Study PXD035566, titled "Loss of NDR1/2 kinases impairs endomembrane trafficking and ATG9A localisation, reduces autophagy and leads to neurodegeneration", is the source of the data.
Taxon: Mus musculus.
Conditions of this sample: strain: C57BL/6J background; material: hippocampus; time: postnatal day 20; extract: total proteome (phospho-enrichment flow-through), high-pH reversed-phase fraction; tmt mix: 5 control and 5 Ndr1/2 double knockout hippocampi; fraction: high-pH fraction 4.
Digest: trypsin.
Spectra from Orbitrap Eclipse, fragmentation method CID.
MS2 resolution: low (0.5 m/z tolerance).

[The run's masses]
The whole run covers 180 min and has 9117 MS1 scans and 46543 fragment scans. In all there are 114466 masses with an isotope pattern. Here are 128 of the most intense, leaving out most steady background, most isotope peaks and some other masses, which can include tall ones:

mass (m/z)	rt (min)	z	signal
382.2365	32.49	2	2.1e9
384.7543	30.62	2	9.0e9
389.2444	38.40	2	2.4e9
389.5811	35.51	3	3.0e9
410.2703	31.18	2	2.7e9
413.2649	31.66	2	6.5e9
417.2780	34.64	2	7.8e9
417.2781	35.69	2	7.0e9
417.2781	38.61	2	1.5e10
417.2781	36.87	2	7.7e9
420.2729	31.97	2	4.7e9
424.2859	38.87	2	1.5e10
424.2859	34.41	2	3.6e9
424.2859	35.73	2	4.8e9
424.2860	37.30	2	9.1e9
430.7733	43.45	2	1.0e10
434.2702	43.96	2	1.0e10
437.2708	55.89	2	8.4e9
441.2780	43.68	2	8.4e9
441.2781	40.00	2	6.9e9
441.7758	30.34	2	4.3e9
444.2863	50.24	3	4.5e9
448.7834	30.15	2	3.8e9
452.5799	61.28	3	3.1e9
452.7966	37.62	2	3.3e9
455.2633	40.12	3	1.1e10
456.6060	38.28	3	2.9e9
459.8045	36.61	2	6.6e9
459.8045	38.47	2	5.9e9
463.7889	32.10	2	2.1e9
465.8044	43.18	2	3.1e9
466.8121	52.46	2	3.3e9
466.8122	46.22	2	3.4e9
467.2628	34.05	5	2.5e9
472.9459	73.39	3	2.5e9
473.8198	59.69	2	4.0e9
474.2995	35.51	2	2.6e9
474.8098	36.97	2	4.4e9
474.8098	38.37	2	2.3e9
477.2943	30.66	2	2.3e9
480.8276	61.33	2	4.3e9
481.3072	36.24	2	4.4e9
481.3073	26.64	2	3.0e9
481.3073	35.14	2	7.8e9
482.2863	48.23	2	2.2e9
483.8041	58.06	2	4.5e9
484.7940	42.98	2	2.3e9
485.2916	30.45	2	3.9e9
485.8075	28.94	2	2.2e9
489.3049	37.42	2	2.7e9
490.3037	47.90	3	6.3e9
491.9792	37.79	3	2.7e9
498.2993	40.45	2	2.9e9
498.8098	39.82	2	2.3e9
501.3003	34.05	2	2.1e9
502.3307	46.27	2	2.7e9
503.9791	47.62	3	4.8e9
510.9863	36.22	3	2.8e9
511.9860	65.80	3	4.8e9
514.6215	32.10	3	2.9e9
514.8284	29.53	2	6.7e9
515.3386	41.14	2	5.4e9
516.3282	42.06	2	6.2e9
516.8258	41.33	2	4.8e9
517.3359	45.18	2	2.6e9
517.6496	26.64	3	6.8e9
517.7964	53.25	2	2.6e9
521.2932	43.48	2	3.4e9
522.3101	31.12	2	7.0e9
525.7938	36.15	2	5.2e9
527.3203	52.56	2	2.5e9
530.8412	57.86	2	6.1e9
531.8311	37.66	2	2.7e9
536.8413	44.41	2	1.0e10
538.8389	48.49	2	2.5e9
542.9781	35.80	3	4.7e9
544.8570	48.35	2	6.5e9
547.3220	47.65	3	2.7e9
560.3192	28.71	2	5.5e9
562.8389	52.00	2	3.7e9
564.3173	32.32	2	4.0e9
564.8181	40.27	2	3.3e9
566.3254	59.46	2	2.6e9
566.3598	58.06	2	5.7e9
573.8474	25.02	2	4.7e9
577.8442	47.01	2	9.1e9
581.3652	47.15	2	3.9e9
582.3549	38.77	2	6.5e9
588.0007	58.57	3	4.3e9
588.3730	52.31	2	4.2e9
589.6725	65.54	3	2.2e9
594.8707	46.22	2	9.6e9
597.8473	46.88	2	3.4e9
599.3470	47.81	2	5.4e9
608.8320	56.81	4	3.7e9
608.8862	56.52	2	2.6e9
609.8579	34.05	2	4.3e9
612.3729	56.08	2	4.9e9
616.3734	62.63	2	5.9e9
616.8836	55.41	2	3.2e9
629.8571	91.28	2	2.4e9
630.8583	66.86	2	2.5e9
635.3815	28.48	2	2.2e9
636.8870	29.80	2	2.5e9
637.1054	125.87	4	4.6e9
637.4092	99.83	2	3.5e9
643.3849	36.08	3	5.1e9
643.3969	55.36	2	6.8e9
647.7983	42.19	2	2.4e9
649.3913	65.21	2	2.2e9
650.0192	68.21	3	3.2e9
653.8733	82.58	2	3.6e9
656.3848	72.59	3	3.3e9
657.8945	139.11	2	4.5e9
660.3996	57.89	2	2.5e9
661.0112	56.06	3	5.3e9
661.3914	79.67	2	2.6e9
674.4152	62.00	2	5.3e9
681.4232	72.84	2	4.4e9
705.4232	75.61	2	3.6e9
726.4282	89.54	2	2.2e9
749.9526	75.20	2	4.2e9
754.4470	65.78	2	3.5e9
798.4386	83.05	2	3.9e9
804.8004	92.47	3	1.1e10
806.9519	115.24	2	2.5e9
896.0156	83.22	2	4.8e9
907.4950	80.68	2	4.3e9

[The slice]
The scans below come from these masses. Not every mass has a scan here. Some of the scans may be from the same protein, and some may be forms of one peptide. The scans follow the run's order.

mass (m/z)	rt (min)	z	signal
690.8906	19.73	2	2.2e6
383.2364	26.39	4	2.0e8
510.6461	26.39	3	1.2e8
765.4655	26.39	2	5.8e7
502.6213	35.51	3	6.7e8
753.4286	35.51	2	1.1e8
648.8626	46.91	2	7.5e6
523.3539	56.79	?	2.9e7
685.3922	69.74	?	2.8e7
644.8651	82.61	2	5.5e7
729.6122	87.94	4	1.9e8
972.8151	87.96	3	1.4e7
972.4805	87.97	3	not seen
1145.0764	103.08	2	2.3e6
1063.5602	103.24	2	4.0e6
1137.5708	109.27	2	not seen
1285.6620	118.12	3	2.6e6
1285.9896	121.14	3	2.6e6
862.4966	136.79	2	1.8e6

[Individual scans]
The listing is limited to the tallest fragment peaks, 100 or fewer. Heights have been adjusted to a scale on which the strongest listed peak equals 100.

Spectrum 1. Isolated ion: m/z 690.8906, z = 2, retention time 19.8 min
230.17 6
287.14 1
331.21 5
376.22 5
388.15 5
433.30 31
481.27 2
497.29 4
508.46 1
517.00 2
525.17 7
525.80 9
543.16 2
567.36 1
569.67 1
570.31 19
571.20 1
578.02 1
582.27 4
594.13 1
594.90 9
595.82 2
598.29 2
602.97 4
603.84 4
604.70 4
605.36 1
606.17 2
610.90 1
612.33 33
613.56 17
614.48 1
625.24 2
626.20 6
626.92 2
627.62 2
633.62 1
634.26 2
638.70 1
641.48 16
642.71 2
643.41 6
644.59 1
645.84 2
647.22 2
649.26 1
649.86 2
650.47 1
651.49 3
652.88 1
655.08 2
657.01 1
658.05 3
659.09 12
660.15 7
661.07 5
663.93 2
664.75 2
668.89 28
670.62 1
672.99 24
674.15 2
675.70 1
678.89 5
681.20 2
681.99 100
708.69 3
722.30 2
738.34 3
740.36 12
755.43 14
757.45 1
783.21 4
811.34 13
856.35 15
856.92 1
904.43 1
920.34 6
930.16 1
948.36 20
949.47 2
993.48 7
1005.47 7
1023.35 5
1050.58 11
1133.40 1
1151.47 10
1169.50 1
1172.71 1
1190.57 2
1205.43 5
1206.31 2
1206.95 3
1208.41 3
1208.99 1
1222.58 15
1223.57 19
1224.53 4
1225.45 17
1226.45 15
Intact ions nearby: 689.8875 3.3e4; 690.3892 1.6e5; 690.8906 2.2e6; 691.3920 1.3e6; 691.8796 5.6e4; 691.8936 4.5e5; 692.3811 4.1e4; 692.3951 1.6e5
Candidates:
  (+229.16)-TGHTNAHGK(+229.16), firm, 99%
Peak identities: 376.22 y(1), 433.30 y(2), 570.31 y(3), 641.48 y(4), 755.43 y(5), 856.35 y(6), 993.48 y(7), 1050.58 y(8), 525.80 y(8)^2, 331.21 b(1), 388.15 b(2), 525.17 b(3), 626.20 b(4), 740.36 b(5), 811.34 b(6), 948.36 b(7), 1005.47 b(8), 738.34 y(5)-17, 722.30 b(5)-18, 681.99 prec-18^2, 571.20 y(3)+i, 949.47 b(7)+i

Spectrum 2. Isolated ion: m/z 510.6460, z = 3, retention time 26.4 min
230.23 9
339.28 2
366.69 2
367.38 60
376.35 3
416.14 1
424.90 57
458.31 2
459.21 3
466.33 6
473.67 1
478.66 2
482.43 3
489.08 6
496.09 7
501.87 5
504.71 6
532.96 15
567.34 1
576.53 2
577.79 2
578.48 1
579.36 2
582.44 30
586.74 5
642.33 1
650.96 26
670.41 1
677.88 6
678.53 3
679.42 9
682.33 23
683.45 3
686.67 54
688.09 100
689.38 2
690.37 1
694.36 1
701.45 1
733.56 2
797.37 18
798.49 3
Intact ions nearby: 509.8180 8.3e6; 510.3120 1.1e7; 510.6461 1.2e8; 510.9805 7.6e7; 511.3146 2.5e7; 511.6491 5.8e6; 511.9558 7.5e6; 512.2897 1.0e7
Candidates:
  (+229.16)-HVTDDK(+229.16)K(+229.16), firm, 99%
Peak identities: 376.35 y(1), 733.56 y(2), 424.90 y(3)^2, 482.43 y(4)^2, 532.96 y(5)^2, 582.44 y(6)^2, 466.33 b(2), 682.33 b(4), 797.37 b(5), 577.79 b(6)^2, 339.28 a(1), 367.38 b(1) or y(2)^2, 683.45 b(4)+i, 798.49 b(5)+i

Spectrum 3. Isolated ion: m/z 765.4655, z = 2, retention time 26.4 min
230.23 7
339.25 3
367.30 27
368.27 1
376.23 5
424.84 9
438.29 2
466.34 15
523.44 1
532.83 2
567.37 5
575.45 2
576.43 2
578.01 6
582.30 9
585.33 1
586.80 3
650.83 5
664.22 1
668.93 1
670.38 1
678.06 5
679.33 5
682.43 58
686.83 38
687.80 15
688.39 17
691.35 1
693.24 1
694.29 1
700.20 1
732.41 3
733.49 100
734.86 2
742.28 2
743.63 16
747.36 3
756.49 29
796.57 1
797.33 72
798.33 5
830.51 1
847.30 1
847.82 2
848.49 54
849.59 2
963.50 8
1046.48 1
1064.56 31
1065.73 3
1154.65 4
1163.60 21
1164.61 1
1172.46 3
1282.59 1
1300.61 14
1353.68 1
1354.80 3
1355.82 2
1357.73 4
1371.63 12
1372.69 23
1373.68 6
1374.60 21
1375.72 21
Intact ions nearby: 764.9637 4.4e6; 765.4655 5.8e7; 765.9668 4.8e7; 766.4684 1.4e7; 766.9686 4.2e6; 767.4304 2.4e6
Same neutral mass as scan 2, in a different charge state and at about the same time. The peaks in common include that scan's b(2), b(4), b(5), y(1), y(2) and y(6)^2.
Candidates:
  (+229.16)-HVTDDK(+229.16)K(+229.16), firm, 99%
Peak identities: 376.23 y(1), 733.49 y(2), 848.49 y(3), 963.50 y(4), 1064.56 y(5), 1163.60 y(6), 582.30 y(6)^2, 367.30 b(1), 466.34 b(2), 567.37 b(3), 682.43 b(4), 797.33 b(5), 1154.65 b(6), 339.25 a(1), 438.29 a(2), 756.49 prec-18^2, 368.27 b(1)+i, 798.33 b(5)+i, 849.59 y(3)+i, 1065.73 y(5)+i, 1164.61 y(6)+i

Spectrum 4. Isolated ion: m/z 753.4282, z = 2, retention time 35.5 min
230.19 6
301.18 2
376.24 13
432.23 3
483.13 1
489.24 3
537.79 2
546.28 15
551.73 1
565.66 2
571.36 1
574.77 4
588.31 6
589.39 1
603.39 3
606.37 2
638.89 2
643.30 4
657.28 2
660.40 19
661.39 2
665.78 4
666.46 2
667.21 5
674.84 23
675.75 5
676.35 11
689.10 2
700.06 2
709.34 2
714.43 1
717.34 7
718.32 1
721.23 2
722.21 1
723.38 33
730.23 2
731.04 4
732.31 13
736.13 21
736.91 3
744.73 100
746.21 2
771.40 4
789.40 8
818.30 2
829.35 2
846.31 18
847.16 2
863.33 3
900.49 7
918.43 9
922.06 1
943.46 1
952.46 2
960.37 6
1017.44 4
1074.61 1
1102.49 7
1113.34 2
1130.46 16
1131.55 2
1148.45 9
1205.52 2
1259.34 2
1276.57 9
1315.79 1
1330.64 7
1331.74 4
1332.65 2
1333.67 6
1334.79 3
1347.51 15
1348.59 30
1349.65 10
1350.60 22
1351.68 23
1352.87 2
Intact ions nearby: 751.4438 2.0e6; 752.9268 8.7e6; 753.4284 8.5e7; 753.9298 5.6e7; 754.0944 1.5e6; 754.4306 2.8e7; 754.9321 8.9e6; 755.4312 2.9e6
Candidates:
  (+229.16)-AMREENGLK(+229.16), firm, 99%
Peak identities: 376.24 y(1), 489.24 y(2), 546.28 y(3), 660.40 y(4), 789.40 y(5), 918.43 y(6), 537.79 y(7)^2, 1205.52 y(8), 603.39 y(8)^2, 432.23 b(2), 588.31 b(3), 717.34 b(4), 846.31 b(5), 960.37 b(6), 1017.44 b(7), 1130.46 b(8), 643.30 y(4)-17, 771.40 y(5)-18, 900.49 y(6)-18, 818.30 a(5), 1102.49 a(8), 744.73 prec-18^2, 589.39 b(3)+i, 661.39 y(4)+i, 718.32 b(4)+i, 847.16 b(5)+i, 1131.55 b(8)+i

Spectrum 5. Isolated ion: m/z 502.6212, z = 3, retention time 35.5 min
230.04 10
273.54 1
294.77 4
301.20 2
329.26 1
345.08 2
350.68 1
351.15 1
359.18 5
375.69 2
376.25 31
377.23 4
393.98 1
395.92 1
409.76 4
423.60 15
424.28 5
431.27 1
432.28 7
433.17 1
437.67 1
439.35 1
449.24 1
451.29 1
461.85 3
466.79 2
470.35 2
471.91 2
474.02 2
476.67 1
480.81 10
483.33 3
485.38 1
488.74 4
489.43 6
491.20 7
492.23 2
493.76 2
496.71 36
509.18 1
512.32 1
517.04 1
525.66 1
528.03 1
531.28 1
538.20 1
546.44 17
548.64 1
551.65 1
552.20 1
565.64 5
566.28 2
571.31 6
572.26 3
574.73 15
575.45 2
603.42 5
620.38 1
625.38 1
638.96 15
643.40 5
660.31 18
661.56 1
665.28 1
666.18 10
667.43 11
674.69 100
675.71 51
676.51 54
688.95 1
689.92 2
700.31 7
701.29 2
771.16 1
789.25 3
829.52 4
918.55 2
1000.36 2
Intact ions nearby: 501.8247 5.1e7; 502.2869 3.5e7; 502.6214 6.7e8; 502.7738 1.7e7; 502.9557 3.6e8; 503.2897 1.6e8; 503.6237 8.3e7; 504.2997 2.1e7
The same neutral mass as scan 4, at another charge and at about the same time. Shared peaks include scan 4's b(2), y(1), y(2), y(3), y(4), y(6) and y(8)^2.
Candidates:
  (+229.16)-AMREENGLK(+229.16), firm, 99%
Peak identities: 376.25 y(1), 489.43 y(2), 546.44 y(3), 660.31 y(4), 918.55 y(6), 603.42 y(8)^2, 301.20 b(1), 432.28 b(2), 294.77 b(3)^2, 423.60 b(5)^2, 480.81 b(6)^2, 643.40 y(4)-17, 571.31 b(3)-17, 496.71 prec-18^3, 377.23 y(1)+i, 433.17 b(2)+i

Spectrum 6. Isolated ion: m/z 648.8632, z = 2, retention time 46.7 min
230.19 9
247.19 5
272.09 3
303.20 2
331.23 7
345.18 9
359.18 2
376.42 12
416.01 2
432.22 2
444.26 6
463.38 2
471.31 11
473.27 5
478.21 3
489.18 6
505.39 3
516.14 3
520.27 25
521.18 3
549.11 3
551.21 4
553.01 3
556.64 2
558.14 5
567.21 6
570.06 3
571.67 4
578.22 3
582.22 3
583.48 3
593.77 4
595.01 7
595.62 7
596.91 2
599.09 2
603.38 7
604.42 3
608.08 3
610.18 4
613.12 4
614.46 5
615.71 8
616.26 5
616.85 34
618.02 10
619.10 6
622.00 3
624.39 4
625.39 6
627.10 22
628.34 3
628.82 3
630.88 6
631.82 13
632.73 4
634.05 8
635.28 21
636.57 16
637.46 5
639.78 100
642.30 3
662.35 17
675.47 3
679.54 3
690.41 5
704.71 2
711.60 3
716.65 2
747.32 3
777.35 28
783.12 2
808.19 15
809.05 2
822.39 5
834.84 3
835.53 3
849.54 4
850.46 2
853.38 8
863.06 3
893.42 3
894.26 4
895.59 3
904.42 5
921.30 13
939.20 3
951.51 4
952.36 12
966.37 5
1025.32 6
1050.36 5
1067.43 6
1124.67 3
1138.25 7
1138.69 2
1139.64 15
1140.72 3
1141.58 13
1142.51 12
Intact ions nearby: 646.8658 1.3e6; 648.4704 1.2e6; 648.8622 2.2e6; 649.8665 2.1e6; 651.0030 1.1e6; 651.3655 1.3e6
Candidates:
  (+229.16)-TIW(+31.99)DGSK(+229.16), good, 90%
Peak identities: 376.42 y(1), 463.38 y(2), 520.27 y(3), 635.28 y(4), 853.38 y(5), 966.37 y(6), 331.23 b(1), 444.26 b(2), 662.35 b(3), 777.35 b(4), 921.30 b(6), 359.18 y(1)-17, 303.20 a(1), 639.78 prec-18^2, 521.18 y(3)+i

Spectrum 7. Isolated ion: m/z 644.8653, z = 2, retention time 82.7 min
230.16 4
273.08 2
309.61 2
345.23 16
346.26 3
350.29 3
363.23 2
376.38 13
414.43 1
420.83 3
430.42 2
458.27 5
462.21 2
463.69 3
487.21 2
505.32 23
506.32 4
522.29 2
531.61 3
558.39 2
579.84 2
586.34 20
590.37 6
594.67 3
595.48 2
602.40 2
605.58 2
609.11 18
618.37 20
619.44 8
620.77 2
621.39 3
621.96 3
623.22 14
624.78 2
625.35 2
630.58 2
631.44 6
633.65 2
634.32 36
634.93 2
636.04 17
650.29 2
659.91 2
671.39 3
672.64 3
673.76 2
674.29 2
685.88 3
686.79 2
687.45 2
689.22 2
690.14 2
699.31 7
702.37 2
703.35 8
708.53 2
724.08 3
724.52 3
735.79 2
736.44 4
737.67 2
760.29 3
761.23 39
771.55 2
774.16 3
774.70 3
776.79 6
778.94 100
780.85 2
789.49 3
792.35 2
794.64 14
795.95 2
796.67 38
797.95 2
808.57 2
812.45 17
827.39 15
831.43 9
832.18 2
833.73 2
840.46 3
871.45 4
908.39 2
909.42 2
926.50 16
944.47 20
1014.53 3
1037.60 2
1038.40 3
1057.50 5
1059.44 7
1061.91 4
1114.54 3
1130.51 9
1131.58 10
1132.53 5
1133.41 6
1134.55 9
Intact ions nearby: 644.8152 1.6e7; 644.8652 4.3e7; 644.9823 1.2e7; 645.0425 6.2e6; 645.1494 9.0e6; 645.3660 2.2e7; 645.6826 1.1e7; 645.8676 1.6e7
Candidates:
  (+229.16)-DIQIQVMGR, firm, 99%
Peak identities: 363.23 y(3), 462.21 y(4), 703.35 y(6), 831.43 y(7), 944.47 y(8), 345.23 b(1), 458.27 b(2), 586.34 b(3), 699.31 b(4), 827.39 b(5), 926.50 b(6), 1057.50 b(7), 1114.54 b(8), 558.39 a(3), 671.39 a(4), 636.04 prec-18^2

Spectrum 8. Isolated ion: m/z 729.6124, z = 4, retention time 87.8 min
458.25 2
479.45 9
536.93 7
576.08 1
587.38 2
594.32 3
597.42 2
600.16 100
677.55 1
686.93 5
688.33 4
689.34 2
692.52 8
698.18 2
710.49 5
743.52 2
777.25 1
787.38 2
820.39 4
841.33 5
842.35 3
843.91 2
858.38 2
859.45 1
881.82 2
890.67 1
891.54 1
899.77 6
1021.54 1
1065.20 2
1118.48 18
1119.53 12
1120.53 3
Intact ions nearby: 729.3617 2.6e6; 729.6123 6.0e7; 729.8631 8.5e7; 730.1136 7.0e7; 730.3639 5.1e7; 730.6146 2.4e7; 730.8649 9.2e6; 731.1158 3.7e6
Candidates:
  (+229.16)-GYFEDRRPSANC(+57.02)DPYAVTEAIVR, firm, 99%
Peak identities: 458.25 y(4), 688.33 y(6), 787.38 y(7), 858.38 y(8), 1021.54 y(9), 1118.48 y(10), 881.82 y(16)^2, 841.33 b(5), 600.16 b(13)^3, 689.34 y(6)+i, 842.35 b(5)+i, 859.45 y(8)+i, 1119.53 y(10)+i

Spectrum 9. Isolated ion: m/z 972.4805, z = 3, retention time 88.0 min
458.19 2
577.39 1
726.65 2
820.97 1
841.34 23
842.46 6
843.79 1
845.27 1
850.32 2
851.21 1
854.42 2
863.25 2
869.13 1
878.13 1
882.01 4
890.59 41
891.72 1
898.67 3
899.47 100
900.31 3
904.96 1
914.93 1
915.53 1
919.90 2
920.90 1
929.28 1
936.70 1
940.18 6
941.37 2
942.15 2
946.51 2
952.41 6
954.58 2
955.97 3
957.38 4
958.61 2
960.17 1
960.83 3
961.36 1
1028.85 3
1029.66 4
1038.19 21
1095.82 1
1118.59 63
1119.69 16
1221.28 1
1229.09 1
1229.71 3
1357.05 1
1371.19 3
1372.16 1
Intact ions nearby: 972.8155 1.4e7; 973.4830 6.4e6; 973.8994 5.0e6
Same neutral mass as scan 8, at another charge and at about the same time. Shared peaks include that scan's b(5), y(4), y(10) and y(16)^2.
Candidates:
  (+229.16)-GYFEDRRPSANC(+57.02)DPYAVTEAIVR, good, 90%
Peak identities: 458.19 y(4), 1118.59 y(10), 882.01 y(16)^2, 1038.19 y(18)^2, 841.34 b(5), 899.47 b(13)^2, 1229.71 b(19)^2, 1371.19 b(22)^2, 890.59 b(13)-18^2, 842.46 b(5)+i, 1119.69 y(10)+i

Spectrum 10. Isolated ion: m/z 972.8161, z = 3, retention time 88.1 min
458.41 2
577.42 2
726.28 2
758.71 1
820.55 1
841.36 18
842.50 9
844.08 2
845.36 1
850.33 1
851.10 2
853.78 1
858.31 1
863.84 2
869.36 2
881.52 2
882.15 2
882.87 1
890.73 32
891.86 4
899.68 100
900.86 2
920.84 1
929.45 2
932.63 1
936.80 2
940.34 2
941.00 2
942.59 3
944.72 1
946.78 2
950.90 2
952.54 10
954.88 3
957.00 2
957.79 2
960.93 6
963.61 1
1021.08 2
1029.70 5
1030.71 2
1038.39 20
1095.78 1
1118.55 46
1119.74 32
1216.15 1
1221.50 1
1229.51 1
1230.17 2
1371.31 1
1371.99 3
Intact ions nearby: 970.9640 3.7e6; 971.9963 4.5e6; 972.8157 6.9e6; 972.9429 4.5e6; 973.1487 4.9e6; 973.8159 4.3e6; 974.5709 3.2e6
Candidates:
  (+229.16)-GYFEDRRPSANC(+57.02)DPYAVTEAIVR selected as M+1, good, 90%
Peak identities: 1118.55 y(10), 1038.39 y(18)^2, 726.28 b(4), 841.36 b(5), 899.68 b(13)^2, 890.73 b(13)-18^2 or b(13)-17^2, 842.50 b(5)+i, 1119.74 y(10)+i

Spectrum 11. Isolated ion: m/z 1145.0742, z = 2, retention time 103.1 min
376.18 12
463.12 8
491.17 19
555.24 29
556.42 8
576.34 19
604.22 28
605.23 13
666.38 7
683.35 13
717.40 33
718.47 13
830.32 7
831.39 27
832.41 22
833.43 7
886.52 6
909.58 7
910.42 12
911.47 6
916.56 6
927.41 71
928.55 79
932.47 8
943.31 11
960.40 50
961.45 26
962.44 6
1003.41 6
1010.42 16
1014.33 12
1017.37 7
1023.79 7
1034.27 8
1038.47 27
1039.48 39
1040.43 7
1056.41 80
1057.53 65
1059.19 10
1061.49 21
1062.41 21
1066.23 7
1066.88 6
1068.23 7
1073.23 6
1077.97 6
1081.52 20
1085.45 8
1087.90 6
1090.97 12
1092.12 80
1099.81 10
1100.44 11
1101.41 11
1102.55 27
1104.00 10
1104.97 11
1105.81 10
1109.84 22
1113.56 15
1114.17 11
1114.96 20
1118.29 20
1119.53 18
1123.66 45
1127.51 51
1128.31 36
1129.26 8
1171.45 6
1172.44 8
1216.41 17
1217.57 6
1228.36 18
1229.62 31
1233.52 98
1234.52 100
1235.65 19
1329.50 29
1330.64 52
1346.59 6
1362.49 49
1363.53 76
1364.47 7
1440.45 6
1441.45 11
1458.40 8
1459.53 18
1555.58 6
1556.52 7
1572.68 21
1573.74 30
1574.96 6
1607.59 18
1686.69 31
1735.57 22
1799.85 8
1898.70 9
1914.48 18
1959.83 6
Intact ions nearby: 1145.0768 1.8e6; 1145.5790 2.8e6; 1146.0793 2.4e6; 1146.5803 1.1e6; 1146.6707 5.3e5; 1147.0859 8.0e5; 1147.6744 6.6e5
Candidates: unassigned

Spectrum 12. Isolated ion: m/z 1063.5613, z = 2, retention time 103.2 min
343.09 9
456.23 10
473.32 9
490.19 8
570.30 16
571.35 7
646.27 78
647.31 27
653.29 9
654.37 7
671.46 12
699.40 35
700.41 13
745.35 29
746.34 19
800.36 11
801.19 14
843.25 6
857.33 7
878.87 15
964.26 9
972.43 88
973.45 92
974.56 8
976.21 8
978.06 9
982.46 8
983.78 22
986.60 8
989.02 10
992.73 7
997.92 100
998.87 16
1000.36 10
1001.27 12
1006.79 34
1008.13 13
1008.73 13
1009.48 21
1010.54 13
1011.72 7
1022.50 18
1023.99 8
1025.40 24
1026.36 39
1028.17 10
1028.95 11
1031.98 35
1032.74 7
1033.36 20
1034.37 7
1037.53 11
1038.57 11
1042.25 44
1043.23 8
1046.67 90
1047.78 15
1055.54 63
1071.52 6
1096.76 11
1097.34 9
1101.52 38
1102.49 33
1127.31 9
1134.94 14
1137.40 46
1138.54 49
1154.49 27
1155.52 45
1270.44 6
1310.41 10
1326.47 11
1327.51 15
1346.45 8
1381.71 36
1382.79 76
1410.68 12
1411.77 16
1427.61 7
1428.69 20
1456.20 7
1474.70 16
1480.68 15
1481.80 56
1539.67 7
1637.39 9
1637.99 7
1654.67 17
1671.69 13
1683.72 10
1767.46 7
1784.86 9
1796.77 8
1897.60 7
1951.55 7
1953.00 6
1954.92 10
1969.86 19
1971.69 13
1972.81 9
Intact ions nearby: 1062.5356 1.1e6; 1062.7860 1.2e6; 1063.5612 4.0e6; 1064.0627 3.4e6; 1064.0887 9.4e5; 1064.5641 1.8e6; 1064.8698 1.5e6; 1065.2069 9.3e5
Candidates:
  (+229.16)-LLNETGDEPFQYK(+229.16)N, firm, 99%
Peak identities: 490.19 y(2), 653.29 y(3), 1025.40 y(6), 1154.49 y(7), 1326.47 y(9), 1427.61 y(10), 343.09 b(1), 456.23 b(2), 570.30 b(3), 699.40 b(4), 800.36 b(5), 857.33 b(6), 972.43 b(7), 1101.52 b(8), 997.92 b(13)^2, 473.32 y(2)-17, 1410.68 y(10)-17, 1539.67 y(11)-17, 1327.51 b(10)-18, 1055.54 prec-17^2, 571.35 b(3)+i, 700.41 b(4)+i, 1102.49 b(8)+i

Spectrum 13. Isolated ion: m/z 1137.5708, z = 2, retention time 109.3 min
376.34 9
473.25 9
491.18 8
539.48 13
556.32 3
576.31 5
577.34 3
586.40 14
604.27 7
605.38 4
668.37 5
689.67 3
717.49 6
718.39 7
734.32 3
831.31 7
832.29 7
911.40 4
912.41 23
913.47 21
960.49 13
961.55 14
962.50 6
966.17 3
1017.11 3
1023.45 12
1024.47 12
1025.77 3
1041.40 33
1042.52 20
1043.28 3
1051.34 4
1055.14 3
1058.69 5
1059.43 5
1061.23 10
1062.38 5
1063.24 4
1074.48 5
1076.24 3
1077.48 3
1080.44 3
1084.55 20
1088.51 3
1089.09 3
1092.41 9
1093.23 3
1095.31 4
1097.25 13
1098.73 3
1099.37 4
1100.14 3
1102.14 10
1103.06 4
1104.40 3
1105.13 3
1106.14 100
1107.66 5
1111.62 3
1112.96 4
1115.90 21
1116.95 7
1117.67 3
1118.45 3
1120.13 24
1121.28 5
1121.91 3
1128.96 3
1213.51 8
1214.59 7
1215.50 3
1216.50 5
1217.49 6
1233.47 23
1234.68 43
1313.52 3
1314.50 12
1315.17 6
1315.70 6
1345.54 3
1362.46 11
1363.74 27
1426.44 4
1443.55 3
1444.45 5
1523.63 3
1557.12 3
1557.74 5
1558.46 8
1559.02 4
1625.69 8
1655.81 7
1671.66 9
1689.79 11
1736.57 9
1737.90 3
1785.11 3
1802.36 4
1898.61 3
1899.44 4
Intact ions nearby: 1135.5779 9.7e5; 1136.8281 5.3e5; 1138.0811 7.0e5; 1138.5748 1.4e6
Candidates:
  (+229.16)-TC(+57.02)LLNETGDEPFQ(+0.98)YK(+229.16), firm, 98%
Peak identities: 376.34 y(1), 668.37 y(3), 912.41 y(5), 1041.40 y(6), 1213.51 y(8), 1314.50 y(9), 1443.55 y(10), 1557.74 y(11), 491.18 b(2), 604.27 b(3), 831.31 b(5), 960.49 b(6), 1118.45 b(8), 1233.47 b(9), 1362.46 b(10), 1898.61 b(14), 1023.45 y(6)-18, 1426.44 y(10)-17, 473.25 b(2)-18, 1216.50 b(9)-17, 1345.54 b(10)-17, 576.31 a(3), 1042.52 y(6)+i, 1214.59 y(8)+i, 1899.44 b(14)+i

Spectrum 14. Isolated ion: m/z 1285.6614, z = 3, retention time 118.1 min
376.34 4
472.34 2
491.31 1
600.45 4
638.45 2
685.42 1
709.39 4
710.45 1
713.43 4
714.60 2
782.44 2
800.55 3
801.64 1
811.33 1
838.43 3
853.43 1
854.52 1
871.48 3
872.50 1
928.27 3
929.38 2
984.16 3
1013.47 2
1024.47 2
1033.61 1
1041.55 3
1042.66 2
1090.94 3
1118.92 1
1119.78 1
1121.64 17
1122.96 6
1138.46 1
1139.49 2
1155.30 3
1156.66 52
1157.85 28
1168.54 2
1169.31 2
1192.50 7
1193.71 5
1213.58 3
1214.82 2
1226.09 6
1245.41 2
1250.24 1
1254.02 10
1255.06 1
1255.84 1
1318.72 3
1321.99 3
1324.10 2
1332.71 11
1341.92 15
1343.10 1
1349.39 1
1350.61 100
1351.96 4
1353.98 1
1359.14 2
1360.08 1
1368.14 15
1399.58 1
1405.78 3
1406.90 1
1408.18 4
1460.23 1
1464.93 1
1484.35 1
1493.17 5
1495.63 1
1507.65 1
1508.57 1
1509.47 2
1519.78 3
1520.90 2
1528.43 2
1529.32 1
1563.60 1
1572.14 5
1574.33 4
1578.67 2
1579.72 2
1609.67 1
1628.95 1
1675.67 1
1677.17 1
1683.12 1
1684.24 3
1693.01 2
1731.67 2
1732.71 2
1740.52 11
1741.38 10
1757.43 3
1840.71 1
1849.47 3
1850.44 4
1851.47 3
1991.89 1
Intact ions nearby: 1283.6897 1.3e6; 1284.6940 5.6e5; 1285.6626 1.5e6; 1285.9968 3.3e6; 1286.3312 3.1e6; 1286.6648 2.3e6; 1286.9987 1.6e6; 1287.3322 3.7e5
Candidates:
  (+229.16)-LEQLSAGLDGPPRGC(+57.02)GEVNGVNGGVAPSVEAFDK(+229.16), firm, 99%
Peak identities: 376.34 y(1), 709.39 y(4), 838.43 y(5), 1121.64 y(8), 1405.78 y(12), 1519.78 y(13), 1350.61 y(25)^2, 1528.43 y(29)^2, 472.34 b(2), 600.45 b(3), 713.43 b(4), 800.55 b(5), 871.48 b(6), 1041.55 b(8), 1156.66 b(9), 1213.58 b(10), 984.16 b(17)^2, 1168.54 b(21)^2, 1226.09 b(22)^2, 1254.02 b(23)^2, 1368.14 b(26)^2, 1740.52 b(33)^2, 1341.92 y(25)-17^2, 710.45 y(4)+i, 714.60 b(4)+i, 801.64 b(5)+i, 872.50 b(6)+i, 1042.66 b(8)+i, 1157.85 b(9)+i, 1406.90 y(12)+i, 1520.90 y(13)+i

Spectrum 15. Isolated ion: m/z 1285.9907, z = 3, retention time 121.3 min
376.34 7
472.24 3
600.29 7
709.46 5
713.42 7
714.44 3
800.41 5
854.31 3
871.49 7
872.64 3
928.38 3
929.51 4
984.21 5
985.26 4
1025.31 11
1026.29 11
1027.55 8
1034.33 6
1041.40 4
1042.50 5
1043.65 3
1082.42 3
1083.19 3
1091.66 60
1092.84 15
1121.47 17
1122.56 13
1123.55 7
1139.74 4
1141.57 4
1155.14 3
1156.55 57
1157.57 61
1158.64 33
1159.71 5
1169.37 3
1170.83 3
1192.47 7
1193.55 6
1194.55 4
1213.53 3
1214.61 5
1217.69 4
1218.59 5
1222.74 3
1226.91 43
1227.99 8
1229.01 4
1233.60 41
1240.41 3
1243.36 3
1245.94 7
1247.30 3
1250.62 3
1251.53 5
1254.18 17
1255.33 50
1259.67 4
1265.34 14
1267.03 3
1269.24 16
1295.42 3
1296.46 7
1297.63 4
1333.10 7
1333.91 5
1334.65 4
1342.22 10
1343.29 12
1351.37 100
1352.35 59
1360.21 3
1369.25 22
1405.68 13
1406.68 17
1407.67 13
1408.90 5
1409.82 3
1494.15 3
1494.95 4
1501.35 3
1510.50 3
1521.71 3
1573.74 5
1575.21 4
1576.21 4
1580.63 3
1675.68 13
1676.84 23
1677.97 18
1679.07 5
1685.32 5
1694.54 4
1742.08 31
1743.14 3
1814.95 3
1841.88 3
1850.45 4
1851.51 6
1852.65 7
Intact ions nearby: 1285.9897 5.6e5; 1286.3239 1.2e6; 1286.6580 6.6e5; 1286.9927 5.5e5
Candidates: no confident match

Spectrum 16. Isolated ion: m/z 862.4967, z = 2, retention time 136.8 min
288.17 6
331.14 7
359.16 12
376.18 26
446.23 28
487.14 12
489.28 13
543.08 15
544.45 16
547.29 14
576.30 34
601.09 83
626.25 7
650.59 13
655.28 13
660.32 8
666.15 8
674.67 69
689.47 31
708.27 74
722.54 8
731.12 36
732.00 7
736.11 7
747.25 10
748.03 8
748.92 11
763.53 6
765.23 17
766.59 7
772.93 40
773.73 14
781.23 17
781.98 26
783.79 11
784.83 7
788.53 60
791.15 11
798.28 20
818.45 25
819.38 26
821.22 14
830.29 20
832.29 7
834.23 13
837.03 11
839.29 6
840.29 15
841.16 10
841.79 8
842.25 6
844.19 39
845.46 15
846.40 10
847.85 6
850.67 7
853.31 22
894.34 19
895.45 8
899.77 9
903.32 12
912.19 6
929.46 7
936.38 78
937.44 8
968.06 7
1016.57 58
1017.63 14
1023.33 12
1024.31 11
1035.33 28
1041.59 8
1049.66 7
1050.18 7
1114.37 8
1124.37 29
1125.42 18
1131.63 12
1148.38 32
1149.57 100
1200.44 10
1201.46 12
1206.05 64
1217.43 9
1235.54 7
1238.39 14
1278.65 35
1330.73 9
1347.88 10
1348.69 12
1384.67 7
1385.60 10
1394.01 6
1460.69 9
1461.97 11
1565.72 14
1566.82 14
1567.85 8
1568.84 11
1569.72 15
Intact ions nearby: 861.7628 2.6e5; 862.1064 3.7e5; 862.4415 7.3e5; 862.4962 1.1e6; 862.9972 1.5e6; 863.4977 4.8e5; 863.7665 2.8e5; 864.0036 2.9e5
Candidates:
  (+229.16)-TDFDLDVISLK(+229.16), firm, 99%
Peak identities: 376.18 y(1), 489.28 y(2), 576.30 y(3), 689.47 y(4), 788.53 y(5), 1016.57 y(7), 1131.63 y(8), 1278.65 y(9), 331.14 b(1), 446.23 b(2), 708.27 b(4), 821.22 b(5), 936.38 b(6), 1035.33 b(7), 1148.38 b(8), 1235.54 b(9), 1348.69 b(10), 359.16 y(1)-17, 853.31 prec-18^2, 937.44 b(6)+i, 1017.63 y(7)+i

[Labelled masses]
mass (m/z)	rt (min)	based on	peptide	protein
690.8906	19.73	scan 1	(+229.16)-TGHTNAHGK(+229.16)	Cpd
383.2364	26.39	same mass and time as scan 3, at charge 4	(+229.16)-HVTDDK(+229.16)K(+229.16)	Cap2
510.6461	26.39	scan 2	(+229.16)-HVTDDK(+229.16)K(+229.16)	Cap2
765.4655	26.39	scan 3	(+229.16)-HVTDDK(+229.16)K(+229.16)	Cap2
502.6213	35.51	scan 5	(+229.16)-AMREENGLK(+229.16)	Glul
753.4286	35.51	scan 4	(+229.16)-AMREENGLK(+229.16)	Glul
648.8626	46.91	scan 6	(+229.16)-TIW(+31.99)DGSK(+229.16)	Cap2
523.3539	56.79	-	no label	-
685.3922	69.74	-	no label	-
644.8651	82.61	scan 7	(+229.16)-DIQIQVMGR	Cap2
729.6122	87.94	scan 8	(+229.16)-GYFEDRRPSANC(+57.02)DPYAVTEAIVR	Glul
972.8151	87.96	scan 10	(+229.16)-GYFEDRRPSANC(+57.02)DPYAVTEAIVR selected as M+1	Glul
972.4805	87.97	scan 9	(+229.16)-GYFEDRRPSANC(+57.02)DPYAVTEAIVR	Glul
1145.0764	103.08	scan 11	no label	-
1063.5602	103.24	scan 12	(+229.16)-LLNETGDEPFQYK(+229.16)N	Glul
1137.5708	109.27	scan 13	(+229.16)-TC(+57.02)LLNETGDEPFQ(+0.98)YK(+229.16)	Glul
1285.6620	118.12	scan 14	(+229.16)-LEQLSAGLDGPPRGC(+57.02)GEVNGVNGGVAPSVEAFDK(+229.16)	Cap2
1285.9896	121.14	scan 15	no label	-
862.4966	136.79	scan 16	(+229.16)-TDFDLDVISLK(+229.16)	Grik2

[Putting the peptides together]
- Scans 2, 3, 6, 7 and 14: 4 peptides of Adenylyl cyclase-associated protein 2 (Cap2, Q9CYT6). These scans cover residues 18-51, 279-285, 398-406 and 460-466 of its 476 residues.
- Scans 4, 5, 8, 9, 10, 12 and 13: 4 peptides of Glutamine synthetase (Glul, P15105). These scans cover residues 260-268 and 335-373 of its 373 residues.